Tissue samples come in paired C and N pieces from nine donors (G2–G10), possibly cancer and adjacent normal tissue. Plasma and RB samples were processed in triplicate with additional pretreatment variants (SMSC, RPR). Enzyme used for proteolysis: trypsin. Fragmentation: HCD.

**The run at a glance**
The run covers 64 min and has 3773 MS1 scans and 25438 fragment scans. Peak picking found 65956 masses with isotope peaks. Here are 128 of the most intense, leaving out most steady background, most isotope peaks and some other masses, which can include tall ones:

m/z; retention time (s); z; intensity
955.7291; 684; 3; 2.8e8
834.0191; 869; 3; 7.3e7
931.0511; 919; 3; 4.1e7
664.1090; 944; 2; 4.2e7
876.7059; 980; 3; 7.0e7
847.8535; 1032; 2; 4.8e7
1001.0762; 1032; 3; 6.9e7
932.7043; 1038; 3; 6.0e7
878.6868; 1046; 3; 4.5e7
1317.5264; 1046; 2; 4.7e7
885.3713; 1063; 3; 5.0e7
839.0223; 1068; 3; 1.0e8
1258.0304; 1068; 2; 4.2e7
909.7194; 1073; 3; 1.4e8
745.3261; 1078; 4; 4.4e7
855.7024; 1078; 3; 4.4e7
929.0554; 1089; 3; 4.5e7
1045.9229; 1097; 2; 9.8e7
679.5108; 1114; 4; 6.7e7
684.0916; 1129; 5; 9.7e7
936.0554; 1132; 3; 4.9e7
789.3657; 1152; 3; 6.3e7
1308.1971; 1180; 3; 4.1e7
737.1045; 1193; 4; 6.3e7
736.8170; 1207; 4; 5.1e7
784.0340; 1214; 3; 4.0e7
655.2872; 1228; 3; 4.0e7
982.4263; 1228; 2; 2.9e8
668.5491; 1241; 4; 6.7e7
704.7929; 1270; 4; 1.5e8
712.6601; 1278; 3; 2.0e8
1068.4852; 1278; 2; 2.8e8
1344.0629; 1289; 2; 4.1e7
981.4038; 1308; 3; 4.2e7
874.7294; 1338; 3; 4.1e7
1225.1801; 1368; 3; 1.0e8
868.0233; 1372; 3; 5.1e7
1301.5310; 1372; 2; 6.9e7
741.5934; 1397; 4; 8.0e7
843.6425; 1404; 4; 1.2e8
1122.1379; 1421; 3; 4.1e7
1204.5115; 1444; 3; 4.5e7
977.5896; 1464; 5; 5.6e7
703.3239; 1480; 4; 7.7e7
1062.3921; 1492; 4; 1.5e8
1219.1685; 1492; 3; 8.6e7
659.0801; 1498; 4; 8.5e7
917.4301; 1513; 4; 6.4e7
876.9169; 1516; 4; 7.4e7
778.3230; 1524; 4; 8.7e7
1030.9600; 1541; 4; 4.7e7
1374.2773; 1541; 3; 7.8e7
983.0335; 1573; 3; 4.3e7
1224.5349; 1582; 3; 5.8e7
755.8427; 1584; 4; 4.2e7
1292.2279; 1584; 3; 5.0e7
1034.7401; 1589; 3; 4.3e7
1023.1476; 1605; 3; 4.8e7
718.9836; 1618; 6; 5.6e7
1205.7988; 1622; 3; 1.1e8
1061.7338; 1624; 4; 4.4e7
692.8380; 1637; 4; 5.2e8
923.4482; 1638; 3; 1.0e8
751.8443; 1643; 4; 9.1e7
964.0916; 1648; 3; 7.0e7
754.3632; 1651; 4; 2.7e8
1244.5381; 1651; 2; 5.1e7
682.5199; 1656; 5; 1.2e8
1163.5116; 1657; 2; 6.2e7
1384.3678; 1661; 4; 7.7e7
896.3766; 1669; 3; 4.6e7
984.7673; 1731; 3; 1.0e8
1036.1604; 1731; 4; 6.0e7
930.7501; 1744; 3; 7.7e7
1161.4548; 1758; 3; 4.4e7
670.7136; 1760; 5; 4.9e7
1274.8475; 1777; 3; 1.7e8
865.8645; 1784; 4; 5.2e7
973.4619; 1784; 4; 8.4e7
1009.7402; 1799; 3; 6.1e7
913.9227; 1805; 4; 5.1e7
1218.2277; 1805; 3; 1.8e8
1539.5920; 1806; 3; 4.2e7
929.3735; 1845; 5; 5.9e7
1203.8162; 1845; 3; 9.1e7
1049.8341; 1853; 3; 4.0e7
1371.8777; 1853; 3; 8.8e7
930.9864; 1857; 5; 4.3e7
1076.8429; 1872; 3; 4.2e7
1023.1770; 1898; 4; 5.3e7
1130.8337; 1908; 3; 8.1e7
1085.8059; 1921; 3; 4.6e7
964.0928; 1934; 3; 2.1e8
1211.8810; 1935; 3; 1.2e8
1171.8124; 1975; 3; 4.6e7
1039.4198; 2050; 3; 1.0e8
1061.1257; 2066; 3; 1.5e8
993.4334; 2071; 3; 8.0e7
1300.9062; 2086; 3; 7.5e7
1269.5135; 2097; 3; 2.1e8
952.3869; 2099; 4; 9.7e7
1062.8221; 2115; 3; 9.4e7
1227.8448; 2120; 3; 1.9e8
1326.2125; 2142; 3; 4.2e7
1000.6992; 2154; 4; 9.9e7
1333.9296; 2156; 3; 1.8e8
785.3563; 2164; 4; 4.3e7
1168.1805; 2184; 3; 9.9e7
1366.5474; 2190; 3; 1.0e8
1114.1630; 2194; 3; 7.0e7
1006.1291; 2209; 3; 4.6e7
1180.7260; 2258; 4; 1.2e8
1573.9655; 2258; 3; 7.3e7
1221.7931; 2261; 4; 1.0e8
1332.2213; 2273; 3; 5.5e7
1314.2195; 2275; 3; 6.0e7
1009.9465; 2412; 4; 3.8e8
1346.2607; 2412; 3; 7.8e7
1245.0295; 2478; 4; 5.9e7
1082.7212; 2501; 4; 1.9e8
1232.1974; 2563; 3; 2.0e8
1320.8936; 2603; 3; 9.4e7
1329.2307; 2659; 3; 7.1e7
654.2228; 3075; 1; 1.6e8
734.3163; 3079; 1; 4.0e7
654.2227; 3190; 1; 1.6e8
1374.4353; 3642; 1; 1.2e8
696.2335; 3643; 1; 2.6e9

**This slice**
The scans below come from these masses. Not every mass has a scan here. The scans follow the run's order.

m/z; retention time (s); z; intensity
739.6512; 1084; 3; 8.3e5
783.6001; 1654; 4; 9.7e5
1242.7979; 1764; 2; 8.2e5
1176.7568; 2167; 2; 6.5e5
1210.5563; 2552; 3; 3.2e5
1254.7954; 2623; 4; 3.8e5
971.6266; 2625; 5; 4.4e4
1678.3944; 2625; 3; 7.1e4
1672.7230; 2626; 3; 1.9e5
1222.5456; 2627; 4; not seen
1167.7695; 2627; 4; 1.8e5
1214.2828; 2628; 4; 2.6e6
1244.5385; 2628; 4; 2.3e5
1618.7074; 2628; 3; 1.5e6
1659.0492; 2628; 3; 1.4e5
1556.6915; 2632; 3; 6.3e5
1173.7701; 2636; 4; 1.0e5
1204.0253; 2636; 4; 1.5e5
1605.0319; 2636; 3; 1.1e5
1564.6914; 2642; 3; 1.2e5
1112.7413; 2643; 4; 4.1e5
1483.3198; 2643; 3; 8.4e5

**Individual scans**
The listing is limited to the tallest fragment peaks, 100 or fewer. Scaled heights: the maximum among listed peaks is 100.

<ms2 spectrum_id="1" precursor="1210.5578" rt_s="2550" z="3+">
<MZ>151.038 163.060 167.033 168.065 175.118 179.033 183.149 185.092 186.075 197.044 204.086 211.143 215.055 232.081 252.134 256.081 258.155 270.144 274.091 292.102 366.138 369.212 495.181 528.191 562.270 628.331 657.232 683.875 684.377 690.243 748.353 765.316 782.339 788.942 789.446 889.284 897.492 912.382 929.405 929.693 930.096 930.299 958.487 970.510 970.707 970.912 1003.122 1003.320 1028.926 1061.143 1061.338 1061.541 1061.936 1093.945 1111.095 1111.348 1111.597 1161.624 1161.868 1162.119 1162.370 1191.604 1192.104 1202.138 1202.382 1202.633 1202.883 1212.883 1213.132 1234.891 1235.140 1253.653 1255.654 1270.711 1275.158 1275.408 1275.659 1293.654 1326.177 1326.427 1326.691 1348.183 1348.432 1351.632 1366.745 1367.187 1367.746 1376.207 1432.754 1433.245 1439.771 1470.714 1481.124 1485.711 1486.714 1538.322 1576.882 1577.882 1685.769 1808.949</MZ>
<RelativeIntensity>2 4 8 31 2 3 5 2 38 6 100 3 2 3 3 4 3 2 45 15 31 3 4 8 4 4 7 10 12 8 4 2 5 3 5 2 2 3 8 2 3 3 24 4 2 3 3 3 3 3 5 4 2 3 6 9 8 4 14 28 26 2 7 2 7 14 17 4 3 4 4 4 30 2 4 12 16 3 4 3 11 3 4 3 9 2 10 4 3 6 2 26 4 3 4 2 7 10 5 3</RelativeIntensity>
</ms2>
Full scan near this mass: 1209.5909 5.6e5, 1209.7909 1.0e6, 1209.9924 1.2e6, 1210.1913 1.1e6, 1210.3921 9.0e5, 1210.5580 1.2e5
Peak assignments: no ion series assigned
Best match: no reliable match

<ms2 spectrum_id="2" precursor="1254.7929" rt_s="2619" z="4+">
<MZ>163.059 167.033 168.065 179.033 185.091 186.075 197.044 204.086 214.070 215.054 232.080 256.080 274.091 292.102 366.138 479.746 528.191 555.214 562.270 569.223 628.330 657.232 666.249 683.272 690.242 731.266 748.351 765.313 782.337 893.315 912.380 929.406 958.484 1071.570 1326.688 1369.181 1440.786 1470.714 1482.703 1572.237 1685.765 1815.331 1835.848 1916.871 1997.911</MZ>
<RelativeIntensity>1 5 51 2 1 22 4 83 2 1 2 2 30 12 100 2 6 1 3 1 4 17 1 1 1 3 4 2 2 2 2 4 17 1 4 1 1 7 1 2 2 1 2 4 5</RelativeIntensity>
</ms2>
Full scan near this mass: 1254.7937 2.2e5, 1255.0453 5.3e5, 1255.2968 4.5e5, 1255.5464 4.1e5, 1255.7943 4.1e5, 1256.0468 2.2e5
Peak assignments:
ion	m/z
HexHexNAc	366.138
HexNAc	204.086
HexNAc-2H2O	168.065
NeuAc-H2O	274.091
HexNAc-H2O	186.075
HexHexNAcNeuAc	657.232
y8	958.484
NeuAc	292.102
Y1^2	1470.714
Hex2HexNAc	528.191
b8	929.406
y11^2	628.330
y6	748.351
y12	1326.688
y5	562.270
b8-NH3	912.380
b7-NH3	765.313
b7	782.337
y8^2	479.746
Y2^2	1572.237
Y0^2	1369.181
b6-NH3	666.249
b14	1482.703
Y5^2	1815.331
y9	1071.570
b5	555.214
internal PS	185.091
b6	683.272
Best match: NPNNDQVFPN(+2278.81)GTLAPSIPIWGGSWR
Estimated confidence: 90%

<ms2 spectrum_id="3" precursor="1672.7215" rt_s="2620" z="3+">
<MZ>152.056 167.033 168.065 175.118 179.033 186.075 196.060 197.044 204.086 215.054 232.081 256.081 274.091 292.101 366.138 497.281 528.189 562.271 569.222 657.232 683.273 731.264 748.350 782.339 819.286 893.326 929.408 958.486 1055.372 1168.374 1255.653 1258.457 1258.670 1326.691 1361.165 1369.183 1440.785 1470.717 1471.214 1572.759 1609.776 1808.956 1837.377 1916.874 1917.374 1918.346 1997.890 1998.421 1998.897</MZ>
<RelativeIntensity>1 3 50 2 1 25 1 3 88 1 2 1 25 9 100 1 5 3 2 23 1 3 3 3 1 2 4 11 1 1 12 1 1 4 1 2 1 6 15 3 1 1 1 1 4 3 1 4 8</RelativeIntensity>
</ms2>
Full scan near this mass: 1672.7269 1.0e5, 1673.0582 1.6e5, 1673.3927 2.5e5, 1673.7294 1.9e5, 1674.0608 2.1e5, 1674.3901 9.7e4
Peak assignments:
ion	m/z
HexHexNAc	366.138
HexNAc	204.086
HexNAc-2H2O	168.065
HexNAc-H2O	186.075
NeuAc-H2O	274.091
HexHexNAcNeuAc	657.232
Y1^2 M+1	1471.214
y11	1255.653
y8	958.486
NeuAc	292.101
Y1^2	1470.717
Hex2HexNAc	528.189
y12	1326.691
b8	929.408
y6	748.350
b7	782.339
y5	562.271
y1	175.118
Y0^2	1369.183
b6	683.273
Best match: NPNNDQVFPN(+2278.81)GTLAPSIPIWGGSWR
Estimated confidence: 90%

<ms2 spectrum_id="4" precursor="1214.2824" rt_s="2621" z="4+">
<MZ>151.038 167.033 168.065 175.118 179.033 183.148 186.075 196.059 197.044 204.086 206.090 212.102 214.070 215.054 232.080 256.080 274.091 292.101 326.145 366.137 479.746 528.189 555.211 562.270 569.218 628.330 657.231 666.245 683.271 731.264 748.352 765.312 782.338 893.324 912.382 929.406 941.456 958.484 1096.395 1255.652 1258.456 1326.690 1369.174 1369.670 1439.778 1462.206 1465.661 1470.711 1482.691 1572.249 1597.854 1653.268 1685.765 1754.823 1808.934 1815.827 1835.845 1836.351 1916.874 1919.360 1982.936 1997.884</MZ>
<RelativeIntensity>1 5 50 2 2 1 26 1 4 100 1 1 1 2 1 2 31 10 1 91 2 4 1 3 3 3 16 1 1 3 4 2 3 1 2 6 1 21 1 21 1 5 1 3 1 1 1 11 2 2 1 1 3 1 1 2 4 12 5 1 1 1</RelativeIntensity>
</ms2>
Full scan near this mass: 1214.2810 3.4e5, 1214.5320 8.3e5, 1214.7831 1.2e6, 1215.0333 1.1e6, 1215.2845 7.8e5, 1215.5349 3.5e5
Peak assignments:
ion	m/z
HexNAc	204.086
HexHexNAc	366.137
HexNAc-2H2O	168.065
NeuAc-H2O	274.091
HexNAc-H2O	186.075
y8	958.484
y11	1255.652
HexHexNAcNeuAc	657.231
Y1^2	1470.711
NeuAc	292.101
b8	929.406
y12	1326.690
Hex2HexNAc	528.189
y6	748.352
b7	782.338
y5	562.270
y11^2	628.330
Y0^2 M+1	1369.670
Y2^2	1572.249
b8-NH3	912.382
b14	1482.691
y8^2	479.746
b7-NH3	765.312
y1	175.118
y15	1597.854
y17	1808.934
b6	683.271
y13	1439.778
b14-NH3	1465.661
Y0^2	1369.174
b3	326.145
y8-NH3	941.456
Y3^2	1653.268
b5	555.211
b6-NH3	666.245
b2	212.102
Best match: NPNNDQVFPN(+2116.76)GTLAPSIPIWGGSWR
Estimated confidence: 90%

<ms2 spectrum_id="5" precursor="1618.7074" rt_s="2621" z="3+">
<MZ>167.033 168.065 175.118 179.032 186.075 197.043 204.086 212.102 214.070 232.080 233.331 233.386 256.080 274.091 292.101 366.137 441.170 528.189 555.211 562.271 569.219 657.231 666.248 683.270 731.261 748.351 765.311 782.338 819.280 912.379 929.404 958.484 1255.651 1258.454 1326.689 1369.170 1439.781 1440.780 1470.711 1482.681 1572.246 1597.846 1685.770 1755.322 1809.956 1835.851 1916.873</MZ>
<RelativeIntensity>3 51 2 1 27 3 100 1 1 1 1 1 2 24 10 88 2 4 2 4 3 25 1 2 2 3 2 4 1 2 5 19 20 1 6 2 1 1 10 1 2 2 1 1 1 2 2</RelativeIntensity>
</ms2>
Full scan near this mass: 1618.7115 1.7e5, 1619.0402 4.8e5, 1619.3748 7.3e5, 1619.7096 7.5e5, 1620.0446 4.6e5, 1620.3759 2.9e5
Peak assignments:
ion	m/z
HexNAc	204.086
HexHexNAc	366.137
HexNAc-2H2O	168.065
HexNAc-H2O	186.075
HexHexNAcNeuAc	657.231
NeuAc-H2O	274.091
y11	1255.651
y8	958.484
Y1^2	1470.711
NeuAc	292.101
y12	1326.689
b8	929.404
Hex2HexNAc	528.189
b7	782.338
y5	562.271
y6	748.351
b8-NH3	912.379
Y2^2	1572.246
y1	175.118
internal PNND	441.170
b6	683.270
b7-NH3	765.311
Y0^2	1369.170
y15	1597.846
b5	555.211
b14	1482.681
y13 M+1	1440.780
y13	1439.781
b6-NH3	666.248
b2	212.102
Best match: NPNNDQVFPN(+2116.76)GTLAPSIPIWGGSWR
Estimated confidence: 90%

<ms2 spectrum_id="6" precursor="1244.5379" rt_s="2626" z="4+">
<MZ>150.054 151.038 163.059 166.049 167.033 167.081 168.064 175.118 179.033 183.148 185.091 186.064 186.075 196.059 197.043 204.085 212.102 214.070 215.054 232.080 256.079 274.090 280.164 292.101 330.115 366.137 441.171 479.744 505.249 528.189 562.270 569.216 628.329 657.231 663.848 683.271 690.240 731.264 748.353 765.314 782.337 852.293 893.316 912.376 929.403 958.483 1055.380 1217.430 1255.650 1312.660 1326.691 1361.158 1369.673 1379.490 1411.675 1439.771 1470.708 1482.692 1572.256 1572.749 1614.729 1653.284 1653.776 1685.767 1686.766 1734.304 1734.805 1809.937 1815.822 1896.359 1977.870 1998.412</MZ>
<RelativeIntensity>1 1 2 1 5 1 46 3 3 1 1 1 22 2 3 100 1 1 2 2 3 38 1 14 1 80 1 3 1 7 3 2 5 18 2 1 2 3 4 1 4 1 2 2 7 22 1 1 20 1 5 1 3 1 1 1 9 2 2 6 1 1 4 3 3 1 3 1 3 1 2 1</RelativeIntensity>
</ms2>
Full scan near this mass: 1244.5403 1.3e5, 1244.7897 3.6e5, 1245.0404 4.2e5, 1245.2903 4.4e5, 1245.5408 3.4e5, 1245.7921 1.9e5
Peak assignments:
ion	m/z
HexNAc	204.085
HexHexNAc	366.137
HexNAc-2H2O	168.064
NeuAc-H2O	274.090
HexNAc-H2O	186.075
y8	958.483
y11	1255.650
HexHexNAcNeuAc	657.231
NeuAc	292.101
Y1^2	1470.708
Hex2HexNAc	528.189
b8	929.403
Y2^2 M+1	1572.749
y12	1326.691
y11^2	628.329
y6	748.353
Y3^2 M+1	1653.776
b7	782.337
y5	562.270
y8^2	479.744
Y4^2 M+1	1734.805
y1	175.118
b8-NH3	912.376
Y2^2	1572.256
y12^2	663.848
b14	1482.692
b6	683.271
Y3^2	1653.284
y13	1439.771
b7-NH3	765.314
internal PNND	441.171
internal PS	185.091
internal PS-H2O	167.081
y4	505.249
Y4^2	1734.304
b2	212.102
Best match: NPNNDQVFPN(+2237.78)GTLAPSIPIWGGSWR
Estimated confidence: 90%

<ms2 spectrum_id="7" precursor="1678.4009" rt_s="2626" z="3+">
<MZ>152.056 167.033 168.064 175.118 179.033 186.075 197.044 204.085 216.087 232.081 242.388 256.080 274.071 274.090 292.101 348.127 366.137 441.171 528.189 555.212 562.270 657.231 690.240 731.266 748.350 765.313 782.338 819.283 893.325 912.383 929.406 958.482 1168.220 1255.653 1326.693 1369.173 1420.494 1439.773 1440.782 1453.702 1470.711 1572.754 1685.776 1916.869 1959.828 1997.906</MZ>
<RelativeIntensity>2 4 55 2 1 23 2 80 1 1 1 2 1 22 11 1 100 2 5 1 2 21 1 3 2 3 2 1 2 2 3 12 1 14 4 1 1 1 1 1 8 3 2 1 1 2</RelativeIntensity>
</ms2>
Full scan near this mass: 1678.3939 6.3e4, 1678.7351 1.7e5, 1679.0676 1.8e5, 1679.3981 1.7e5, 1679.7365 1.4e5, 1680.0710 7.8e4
Peak assignments:
ion	m/z
HexHexNAc	366.137
HexNAc	204.085
HexNAc-2H2O	168.064
HexNAc-H2O	186.075
y11	1255.653
y8	958.482
Y1^2	1470.711
Hex2HexNAc	528.189
y12	1326.693
b8	929.406
b7-NH3	765.313
b7	782.338
y5	562.270
y6	748.350
b8-NH3	912.383
internal PNND	441.171
y1	175.118
y13 M+1	1440.782
y13	1439.773
Y0^2	1369.173
b5	555.212
Best match: NPNNDQVFPNGTLAPSIPIWGGSWR carrying about 2296 Da of N-glycan of unsettled composition
Estimated confidence: 90%

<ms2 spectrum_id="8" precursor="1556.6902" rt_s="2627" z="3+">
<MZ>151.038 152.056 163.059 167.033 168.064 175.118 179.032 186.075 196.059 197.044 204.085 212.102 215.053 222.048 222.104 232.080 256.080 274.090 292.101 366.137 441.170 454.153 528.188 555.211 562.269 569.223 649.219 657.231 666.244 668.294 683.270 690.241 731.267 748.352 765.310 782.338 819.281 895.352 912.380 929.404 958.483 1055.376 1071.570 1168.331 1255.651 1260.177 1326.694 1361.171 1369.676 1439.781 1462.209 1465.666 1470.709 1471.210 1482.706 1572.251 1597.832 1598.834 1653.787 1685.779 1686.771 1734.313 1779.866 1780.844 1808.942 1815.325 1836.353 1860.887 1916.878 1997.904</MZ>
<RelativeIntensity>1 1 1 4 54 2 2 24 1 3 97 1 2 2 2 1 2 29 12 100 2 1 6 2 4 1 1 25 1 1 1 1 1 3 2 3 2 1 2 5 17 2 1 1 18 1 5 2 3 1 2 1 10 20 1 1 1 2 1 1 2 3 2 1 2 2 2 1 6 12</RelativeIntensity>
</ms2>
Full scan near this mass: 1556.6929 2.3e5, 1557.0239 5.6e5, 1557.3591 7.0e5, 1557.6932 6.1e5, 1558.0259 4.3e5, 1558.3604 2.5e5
Peak assignments:
ion	m/z
HexHexNAc	366.137
HexNAc	204.085
HexNAc-2H2O	168.064
HexNAc-H2O	186.075
Y1^2 M+1	1471.210
y11	1255.651
y8	958.483
Y1^2	1470.709
Hex2HexNAc	528.188
b8	929.404
y12	1326.694
y5	562.269
b7	782.338
y6	748.352
Y4^2	1734.313
Y5^2	1815.325
b8-NH3	912.380
y1	175.118
b7-NH3	765.310
y17	1808.942
b5	555.211
internal PNND	441.170
b17	1779.866
y15 M+1	1598.834
Y2^2	1572.251
y15	1597.832
b2	212.102
b14-NH3	1465.666
y13	1439.781
b6	683.270
y9	1071.570
b14	1482.706
b6-NH3	666.244
internal PNNDQV	668.294
Best match: NPNNDQVFPNGTLAPSIPIWGGSWR with an N-glycan of about 1931 Da, composition not settled
Estimated confidence: 90%

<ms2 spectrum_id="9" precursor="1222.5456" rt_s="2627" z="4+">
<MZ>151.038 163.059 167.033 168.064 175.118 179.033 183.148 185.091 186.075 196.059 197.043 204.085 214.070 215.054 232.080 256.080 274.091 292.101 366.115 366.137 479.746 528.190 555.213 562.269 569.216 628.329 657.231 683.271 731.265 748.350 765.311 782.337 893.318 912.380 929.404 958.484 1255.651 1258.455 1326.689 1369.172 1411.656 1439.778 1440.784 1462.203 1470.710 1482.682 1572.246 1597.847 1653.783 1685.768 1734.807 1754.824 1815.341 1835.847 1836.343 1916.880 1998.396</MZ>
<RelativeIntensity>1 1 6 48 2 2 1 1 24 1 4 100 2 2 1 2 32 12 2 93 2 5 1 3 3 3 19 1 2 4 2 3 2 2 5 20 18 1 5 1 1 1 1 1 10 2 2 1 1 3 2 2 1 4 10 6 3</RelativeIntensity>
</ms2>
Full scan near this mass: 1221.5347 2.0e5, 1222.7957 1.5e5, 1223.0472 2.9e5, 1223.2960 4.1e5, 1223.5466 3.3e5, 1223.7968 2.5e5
Peak assignments:
ion	m/z
HexNAc	204.085
HexHexNAc	366.137
HexNAc-2H2O	168.064
HexNAc-H2O	186.075
y8	958.484
y11	1255.651
Y1^2	1470.710
b8	929.404
y12	1326.689
Hex2HexNAc	528.190
y6	748.350
b7	782.337
y11^2	628.329
y5	562.269
Y2^2	1572.246
b8-NH3	912.380
b7-NH3	765.311
y1	175.118
b14	1482.682
y8^2	479.746
b13	1411.656
Y0^2	1369.172
y13 M+1	1440.784
y15	1597.847
y13	1439.778
b5	555.213
Y5^2	1815.341
b6	683.271
internal PS	185.091
Best match: NPNNDQVFPNGTLAPSIPIWGGSWR with an N-glycan of about 2150 Da, composition not settled
Estimated confidence: 90%

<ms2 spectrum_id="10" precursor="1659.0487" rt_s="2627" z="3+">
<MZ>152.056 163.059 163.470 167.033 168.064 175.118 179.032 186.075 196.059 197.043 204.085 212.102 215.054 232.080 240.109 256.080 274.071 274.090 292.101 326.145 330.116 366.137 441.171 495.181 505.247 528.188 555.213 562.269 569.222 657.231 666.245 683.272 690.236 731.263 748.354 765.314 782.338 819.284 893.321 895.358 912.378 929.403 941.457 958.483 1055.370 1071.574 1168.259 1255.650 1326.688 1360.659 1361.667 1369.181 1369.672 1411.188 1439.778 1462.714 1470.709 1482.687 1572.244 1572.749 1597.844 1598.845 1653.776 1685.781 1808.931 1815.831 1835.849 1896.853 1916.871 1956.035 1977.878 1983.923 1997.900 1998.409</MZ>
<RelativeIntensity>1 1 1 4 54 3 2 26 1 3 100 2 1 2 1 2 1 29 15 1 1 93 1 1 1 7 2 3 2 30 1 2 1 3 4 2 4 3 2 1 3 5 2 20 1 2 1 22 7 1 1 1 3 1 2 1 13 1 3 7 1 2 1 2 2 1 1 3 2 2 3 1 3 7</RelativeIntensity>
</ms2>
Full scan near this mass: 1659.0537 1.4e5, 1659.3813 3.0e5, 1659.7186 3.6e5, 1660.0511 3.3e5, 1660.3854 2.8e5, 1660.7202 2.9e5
Peak assignments:
ion	m/z
HexNAc	204.085
HexHexNAc	366.137
HexNAc-2H2O	168.064
HexHexNAcNeuAc	657.231
NeuAc-H2O	274.090
HexNAc-H2O	186.075
y11	1255.650
y8	958.483
NeuAc	292.101
Y1^2	1470.709
Hex2HexNAc	528.188
y12	1326.688
Y2^2 M+1	1572.749
b8	929.403
b7	782.338
y6	748.354
Y0^2 M+1	1369.672
y1	175.118
Y2^2	1572.244
y5	562.269
b8-NH3	912.378
y13	1439.778
b2	212.102
b7-NH3	765.314
y15 M+1	1598.845
b6	683.272
y17	1808.931
y8-NH3	941.457
b5	555.213
y9	1071.574
internal PNND	441.171
y15	1597.844
b14	1482.687
Y0^2	1369.181
b6-NH3	666.245
b3	326.145
y4	505.247
Best match: NPNNDQVFPN(+2237.78)GTLAPSIPIWGGSWR
Estimated confidence: 90%

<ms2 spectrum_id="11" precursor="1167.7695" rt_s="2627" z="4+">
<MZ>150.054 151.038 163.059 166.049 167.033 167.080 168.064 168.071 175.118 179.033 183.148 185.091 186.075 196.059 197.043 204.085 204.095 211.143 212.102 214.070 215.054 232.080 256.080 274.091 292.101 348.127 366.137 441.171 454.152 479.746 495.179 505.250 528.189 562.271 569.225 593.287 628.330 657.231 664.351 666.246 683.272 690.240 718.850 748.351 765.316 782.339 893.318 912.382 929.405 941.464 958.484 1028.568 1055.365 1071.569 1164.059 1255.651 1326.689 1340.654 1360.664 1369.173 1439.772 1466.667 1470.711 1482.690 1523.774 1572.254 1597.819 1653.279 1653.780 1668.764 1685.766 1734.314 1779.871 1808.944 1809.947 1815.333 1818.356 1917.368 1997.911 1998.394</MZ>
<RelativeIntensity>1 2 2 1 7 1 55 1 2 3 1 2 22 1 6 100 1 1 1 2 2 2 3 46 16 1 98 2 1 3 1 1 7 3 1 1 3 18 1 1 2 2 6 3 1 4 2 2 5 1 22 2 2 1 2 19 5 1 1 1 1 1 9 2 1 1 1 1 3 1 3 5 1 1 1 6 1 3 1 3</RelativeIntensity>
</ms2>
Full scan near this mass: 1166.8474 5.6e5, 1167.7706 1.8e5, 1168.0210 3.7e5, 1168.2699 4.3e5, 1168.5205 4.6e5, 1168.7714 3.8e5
Peak assignments:
ion	m/z
HexNAc	204.085
HexHexNAc	366.137
HexNAc-2H2O	168.064
HexNAc-H2O	186.075
y8	958.484
y11	1255.651
Y1^2	1470.711
Hex2HexNAc	528.189
Y5^2	1815.333
Y4^2	1734.314
b8	929.405
y12	1326.689
b7	782.339
y6	748.351
Y3^2 M+1	1653.780
y8^2	479.746
y5	562.271
y11^2	628.330
b8-NH3	912.382
y1	175.118
b14	1482.690
b6	683.272
internal PNND	441.171
internal PS	185.091
internal IP-CO	183.148
Y0^2	1369.173
y17 M+1	1809.947
Y2^2	1572.254
Y3^2	1653.279
internal PNNDQ	569.225
y9	1071.569
y8-NH3	941.464
b6-NH3	666.246
y17	1808.944
y4	505.250
b7-NH3	765.316
y13	1439.772
internal PS-H2O	167.080
b17	1779.871
b2	212.102
internal IP	211.143
Best match: NPNNDQVFPNGTLAPSIPIWGGSWR with an N-glycan of about 1931 Da, composition not settled
Estimated confidence: 90%

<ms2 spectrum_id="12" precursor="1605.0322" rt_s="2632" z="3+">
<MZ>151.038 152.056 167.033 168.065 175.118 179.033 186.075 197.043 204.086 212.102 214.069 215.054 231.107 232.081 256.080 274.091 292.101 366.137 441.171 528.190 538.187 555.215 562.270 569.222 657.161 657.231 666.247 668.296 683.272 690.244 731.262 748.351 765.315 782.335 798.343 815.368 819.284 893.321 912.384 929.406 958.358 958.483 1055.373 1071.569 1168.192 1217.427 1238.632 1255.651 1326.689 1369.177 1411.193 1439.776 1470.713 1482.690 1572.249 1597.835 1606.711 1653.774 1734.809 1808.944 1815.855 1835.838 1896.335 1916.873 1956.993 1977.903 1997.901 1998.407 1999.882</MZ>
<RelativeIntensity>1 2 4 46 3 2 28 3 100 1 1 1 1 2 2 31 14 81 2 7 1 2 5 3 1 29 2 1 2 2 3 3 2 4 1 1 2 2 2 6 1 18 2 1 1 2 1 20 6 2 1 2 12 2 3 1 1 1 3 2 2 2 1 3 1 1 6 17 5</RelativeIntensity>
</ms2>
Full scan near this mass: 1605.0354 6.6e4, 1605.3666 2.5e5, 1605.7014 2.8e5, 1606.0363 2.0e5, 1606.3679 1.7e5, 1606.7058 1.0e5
Peak assignments:
ion	m/z
HexNAc	204.086
HexHexNAc	366.137
HexNAc-2H2O	168.065
NeuAc-H2O	274.091
HexHexNAcNeuAc	657.231
HexNAc-H2O	186.075
y11	1255.651
y8	958.483
NeuAc	292.101
Y1^2	1470.713
Hex2HexNAc	528.190
b8	929.406
y12	1326.689
y5	562.270
b7	782.335
Y2^2	1572.249
y6	748.351
y1	175.118
b7-NH3	765.315
internal PNND	441.171
b14	1482.690
b8-NH3	912.384
b6	683.272
b5	555.215
y17	1808.944
b6-NH3	666.247
y13	1439.776
Y0^2	1369.177
y9	1071.569
b5-NH3	538.187
b2	212.102
internal PNNDQV	668.296
y15	1597.835
y11-NH3	1238.632
Best match: NPNNDQVFPN(+2075.73)GTLAPSIPIWGGSWR
Estimated confidence: 90%

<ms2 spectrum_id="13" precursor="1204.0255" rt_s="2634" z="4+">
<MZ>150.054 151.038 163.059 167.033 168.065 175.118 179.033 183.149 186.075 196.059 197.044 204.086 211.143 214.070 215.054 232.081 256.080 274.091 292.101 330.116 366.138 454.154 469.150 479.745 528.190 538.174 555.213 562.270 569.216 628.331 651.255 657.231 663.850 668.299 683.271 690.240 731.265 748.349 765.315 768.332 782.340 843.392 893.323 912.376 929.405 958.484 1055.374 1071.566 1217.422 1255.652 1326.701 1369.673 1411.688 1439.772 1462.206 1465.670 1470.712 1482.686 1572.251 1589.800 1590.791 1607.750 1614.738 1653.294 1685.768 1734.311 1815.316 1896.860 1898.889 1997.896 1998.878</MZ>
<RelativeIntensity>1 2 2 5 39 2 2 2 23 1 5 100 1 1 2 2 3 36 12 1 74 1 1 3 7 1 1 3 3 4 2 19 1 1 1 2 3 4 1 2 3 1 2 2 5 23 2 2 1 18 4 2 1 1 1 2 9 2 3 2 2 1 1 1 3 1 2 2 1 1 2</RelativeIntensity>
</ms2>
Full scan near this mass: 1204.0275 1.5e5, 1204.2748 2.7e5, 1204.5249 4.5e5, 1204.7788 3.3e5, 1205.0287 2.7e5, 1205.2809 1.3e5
Peak assignments:
ion	m/z
HexNAc	204.086
HexHexNAc	366.138
HexNAc-2H2O	168.065
NeuAc-H2O	274.091
y8	958.484
HexNAc-H2O	186.075
HexHexNAcNeuAc	657.231
y11	1255.652
NeuAc	292.101
Y1^2	1470.712
Hex2HexNAc	528.190
b8	929.405
y6	748.349
y11^2	628.331
y5	562.270
y8^2	479.745
b7	782.340
Y2^2	1572.251
b14	1482.686
b8-NH3	912.376
internal IP-CO	183.149
Y5^2	1815.316
b14-NH3	1465.670
y1	175.118
y9	1071.566
y13	1439.772
y12^2	663.850
b5	555.213
Y4^2	1734.311
internal IP	211.143
b7-NH3	765.315
b6	683.271
internal PNNDQV	668.299
Best match: NPNNDQVFPN(+2075.73)GTLAPSIPIWGGSWR
Estimated confidence: 90%

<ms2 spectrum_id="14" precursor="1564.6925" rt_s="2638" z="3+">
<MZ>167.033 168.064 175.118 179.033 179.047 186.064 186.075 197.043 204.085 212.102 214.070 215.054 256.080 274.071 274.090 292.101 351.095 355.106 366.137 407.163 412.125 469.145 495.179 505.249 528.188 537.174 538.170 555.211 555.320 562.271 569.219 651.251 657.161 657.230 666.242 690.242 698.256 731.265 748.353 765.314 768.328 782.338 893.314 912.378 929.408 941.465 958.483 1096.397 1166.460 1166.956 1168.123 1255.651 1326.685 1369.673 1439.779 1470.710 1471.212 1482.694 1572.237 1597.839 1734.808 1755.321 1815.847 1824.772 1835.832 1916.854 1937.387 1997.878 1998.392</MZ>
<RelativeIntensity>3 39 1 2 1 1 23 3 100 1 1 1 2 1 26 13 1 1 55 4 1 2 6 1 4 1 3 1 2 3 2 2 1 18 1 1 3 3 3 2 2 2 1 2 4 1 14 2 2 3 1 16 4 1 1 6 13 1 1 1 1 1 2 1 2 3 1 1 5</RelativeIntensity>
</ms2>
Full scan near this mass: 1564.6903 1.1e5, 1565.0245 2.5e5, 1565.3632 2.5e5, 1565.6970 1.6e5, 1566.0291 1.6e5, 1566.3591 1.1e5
Peak assignments:
ion	m/z
HexNAc	204.085
HexHexNAc	366.137
HexNAc-2H2O	168.064
NeuAc-H2O	274.090
HexNAc-H2O	186.075
HexHexNAcNeuAc	657.230
y11	1255.651
y8	958.483
Y1^2 M+1	1471.212
NeuAc	292.101
Y1^2	1470.710
b8	929.408
y12	1326.685
Hex2HexNAc	528.188
y6	748.353
y5	562.271
b8-NH3	912.378
b7-NH3	765.314
b7	782.338
b2	212.102
y13	1439.779
Y2^2	1572.237
y15	1597.839
b5	555.211
y4	505.249
b14	1482.694
y1	175.118
b6-NH3	666.242
y8-NH3	941.465
Best match: NPNNDQVFPN(+1954.70)GTLAPSIPIWGGSWR
Estimated confidence: 90%

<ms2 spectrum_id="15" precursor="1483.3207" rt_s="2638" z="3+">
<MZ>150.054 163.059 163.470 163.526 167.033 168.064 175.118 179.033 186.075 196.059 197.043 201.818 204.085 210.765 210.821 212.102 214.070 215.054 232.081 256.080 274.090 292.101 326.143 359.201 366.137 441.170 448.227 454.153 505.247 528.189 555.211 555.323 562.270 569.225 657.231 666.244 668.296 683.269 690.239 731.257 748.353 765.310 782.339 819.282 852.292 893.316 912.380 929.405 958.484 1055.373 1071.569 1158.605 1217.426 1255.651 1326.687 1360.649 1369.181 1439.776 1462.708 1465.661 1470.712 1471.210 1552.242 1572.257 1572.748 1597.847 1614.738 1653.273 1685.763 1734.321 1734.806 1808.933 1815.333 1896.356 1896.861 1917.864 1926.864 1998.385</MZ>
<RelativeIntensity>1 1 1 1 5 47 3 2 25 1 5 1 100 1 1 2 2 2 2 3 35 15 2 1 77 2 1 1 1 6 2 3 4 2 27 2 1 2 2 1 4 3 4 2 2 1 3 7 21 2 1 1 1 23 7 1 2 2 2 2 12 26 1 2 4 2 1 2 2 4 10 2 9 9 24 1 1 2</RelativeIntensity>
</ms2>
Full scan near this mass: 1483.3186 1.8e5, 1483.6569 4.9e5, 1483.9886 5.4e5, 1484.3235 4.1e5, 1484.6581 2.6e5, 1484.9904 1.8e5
Peak assignments:
ion	m/z
HexNAc	204.085
HexHexNAc	366.137
HexNAc-2H2O	168.064
NeuAc-H2O	274.090
HexHexNAcNeuAc	657.231
Y1^2 M+1	1471.210
HexNAc-H2O	186.075
y11	1255.651
y8	958.484
NeuAc	292.101
Y1^2	1470.712
Y5^2	1815.333
b8	929.405
y12	1326.687
Hex2HexNAc	528.189
Y2^2 M+1	1572.748
b7	782.339
y6	748.353
y5	562.270
b8-NH3	912.380
b7-NH3	765.310
y1	175.118
y15	1597.847
b5	555.211
y13	1439.776
internal PNND	441.170
y17	1808.933
b2	212.102
b14-NH3	1465.661
Y3^2	1653.273
Y2^2	1572.257
b6	683.269
b3	326.143
Y0^2	1369.181
b6-NH3	666.244
internal PNNDQ	569.225
internal PNNDQV	668.296
y4	505.247
y9	1071.569
y10	1158.605
y3	448.227
Best match: NPNNDQVFPN(+1710.60)GTLAPSIPIWGGSWR
Estimated confidence: 90%

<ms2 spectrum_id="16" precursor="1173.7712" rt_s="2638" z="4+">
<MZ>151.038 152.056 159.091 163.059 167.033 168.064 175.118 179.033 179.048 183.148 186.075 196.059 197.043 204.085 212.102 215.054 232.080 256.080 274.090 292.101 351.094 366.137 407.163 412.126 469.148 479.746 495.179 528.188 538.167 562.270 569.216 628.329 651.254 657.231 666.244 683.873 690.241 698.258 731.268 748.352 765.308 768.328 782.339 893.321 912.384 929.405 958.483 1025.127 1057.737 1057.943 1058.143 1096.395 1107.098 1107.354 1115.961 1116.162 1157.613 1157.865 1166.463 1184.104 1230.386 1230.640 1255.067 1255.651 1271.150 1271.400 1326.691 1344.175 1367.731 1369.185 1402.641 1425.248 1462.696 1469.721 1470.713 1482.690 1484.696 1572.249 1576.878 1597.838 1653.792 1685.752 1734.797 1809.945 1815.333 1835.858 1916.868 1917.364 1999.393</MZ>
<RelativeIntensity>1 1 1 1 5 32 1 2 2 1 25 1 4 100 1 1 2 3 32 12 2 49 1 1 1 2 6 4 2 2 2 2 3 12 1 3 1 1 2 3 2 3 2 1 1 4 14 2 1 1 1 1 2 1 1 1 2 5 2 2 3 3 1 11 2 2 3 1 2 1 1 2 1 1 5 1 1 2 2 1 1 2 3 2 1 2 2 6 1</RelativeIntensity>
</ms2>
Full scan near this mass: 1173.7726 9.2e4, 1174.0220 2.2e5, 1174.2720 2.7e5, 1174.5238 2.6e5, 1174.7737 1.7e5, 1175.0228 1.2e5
Peak assignments:
ion	m/z
HexNAc	204.085
HexHexNAc	366.137
HexNAc-2H2O	168.064
NeuAc-H2O	274.090
HexNAc-H2O	186.075
y8	958.483
HexHexNAcNeuAc	657.231
NeuAc	292.101
y11	1255.651
Y1^2	1470.713
b8	929.405
Hex2HexNAc	528.188
y12	1326.691
y6	748.352
b7-NH3	765.308
y11^2	628.329
Y2^2	1572.249
y5	562.270
b7	782.339
y8^2	479.746
Y5^2	1815.333
y1	175.118
imm(W)	159.091
b8-NH3	912.384
b14	1482.690
y15	1597.838
b6-NH3	666.244
b2	212.102
Best match: NPNNDQVFPN(+1954.70)GTLAPSIPIWGGSWR
Estimated confidence: 90%

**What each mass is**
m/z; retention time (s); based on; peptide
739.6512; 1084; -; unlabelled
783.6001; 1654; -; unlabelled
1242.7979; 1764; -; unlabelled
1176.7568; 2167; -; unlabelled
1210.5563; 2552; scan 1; unlabelled
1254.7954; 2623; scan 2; NPNNDQVFPN(+2278.81)GTLAPSIPIWGGSWR
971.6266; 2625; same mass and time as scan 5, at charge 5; NPNNDQVFPN(+2116.76)GTLAPSIPIWGGSWR
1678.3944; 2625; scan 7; NPNNDQVFPNGTLAPSIPIWGGSWR plus an N-glycan near 2296 Da; its composition is open
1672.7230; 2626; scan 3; NPNNDQVFPN(+2278.81)GTLAPSIPIWGGSWR
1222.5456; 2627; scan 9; NPNNDQVFPNGTLAPSIPIWGGSWR carrying about 2150 Da of N-glycan of unsettled composition
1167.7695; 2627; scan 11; NPNNDQVFPNGTLAPSIPIWGGSWR, glycosylated (about 1931 Da of glycan, composition uncertain)
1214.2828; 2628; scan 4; NPNNDQVFPN(+2116.76)GTLAPSIPIWGGSWR
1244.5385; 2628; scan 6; NPNNDQVFPN(+2237.78)GTLAPSIPIWGGSWR
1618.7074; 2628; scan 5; NPNNDQVFPN(+2116.76)GTLAPSIPIWGGSWR
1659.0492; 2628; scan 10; NPNNDQVFPN(+2237.78)GTLAPSIPIWGGSWR
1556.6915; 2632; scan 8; NPNNDQVFPNGTLAPSIPIWGGSWR with an N-glycan of about 1931 Da, composition not settled
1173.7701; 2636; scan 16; NPNNDQVFPN(+1954.70)GTLAPSIPIWGGSWR
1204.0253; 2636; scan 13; NPNNDQVFPN(+2075.73)GTLAPSIPIWGGSWR
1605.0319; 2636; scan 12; NPNNDQVFPN(+2075.73)GTLAPSIPIWGGSWR
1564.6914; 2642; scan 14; NPNNDQVFPN(+1954.70)GTLAPSIPIWGGSWR
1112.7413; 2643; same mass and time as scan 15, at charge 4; NPNNDQVFPN(+1710.60)GTLAPSIPIWGGSWR
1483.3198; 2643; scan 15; NPNNDQVFPN(+1710.60)GTLAPSIPIWGGSWR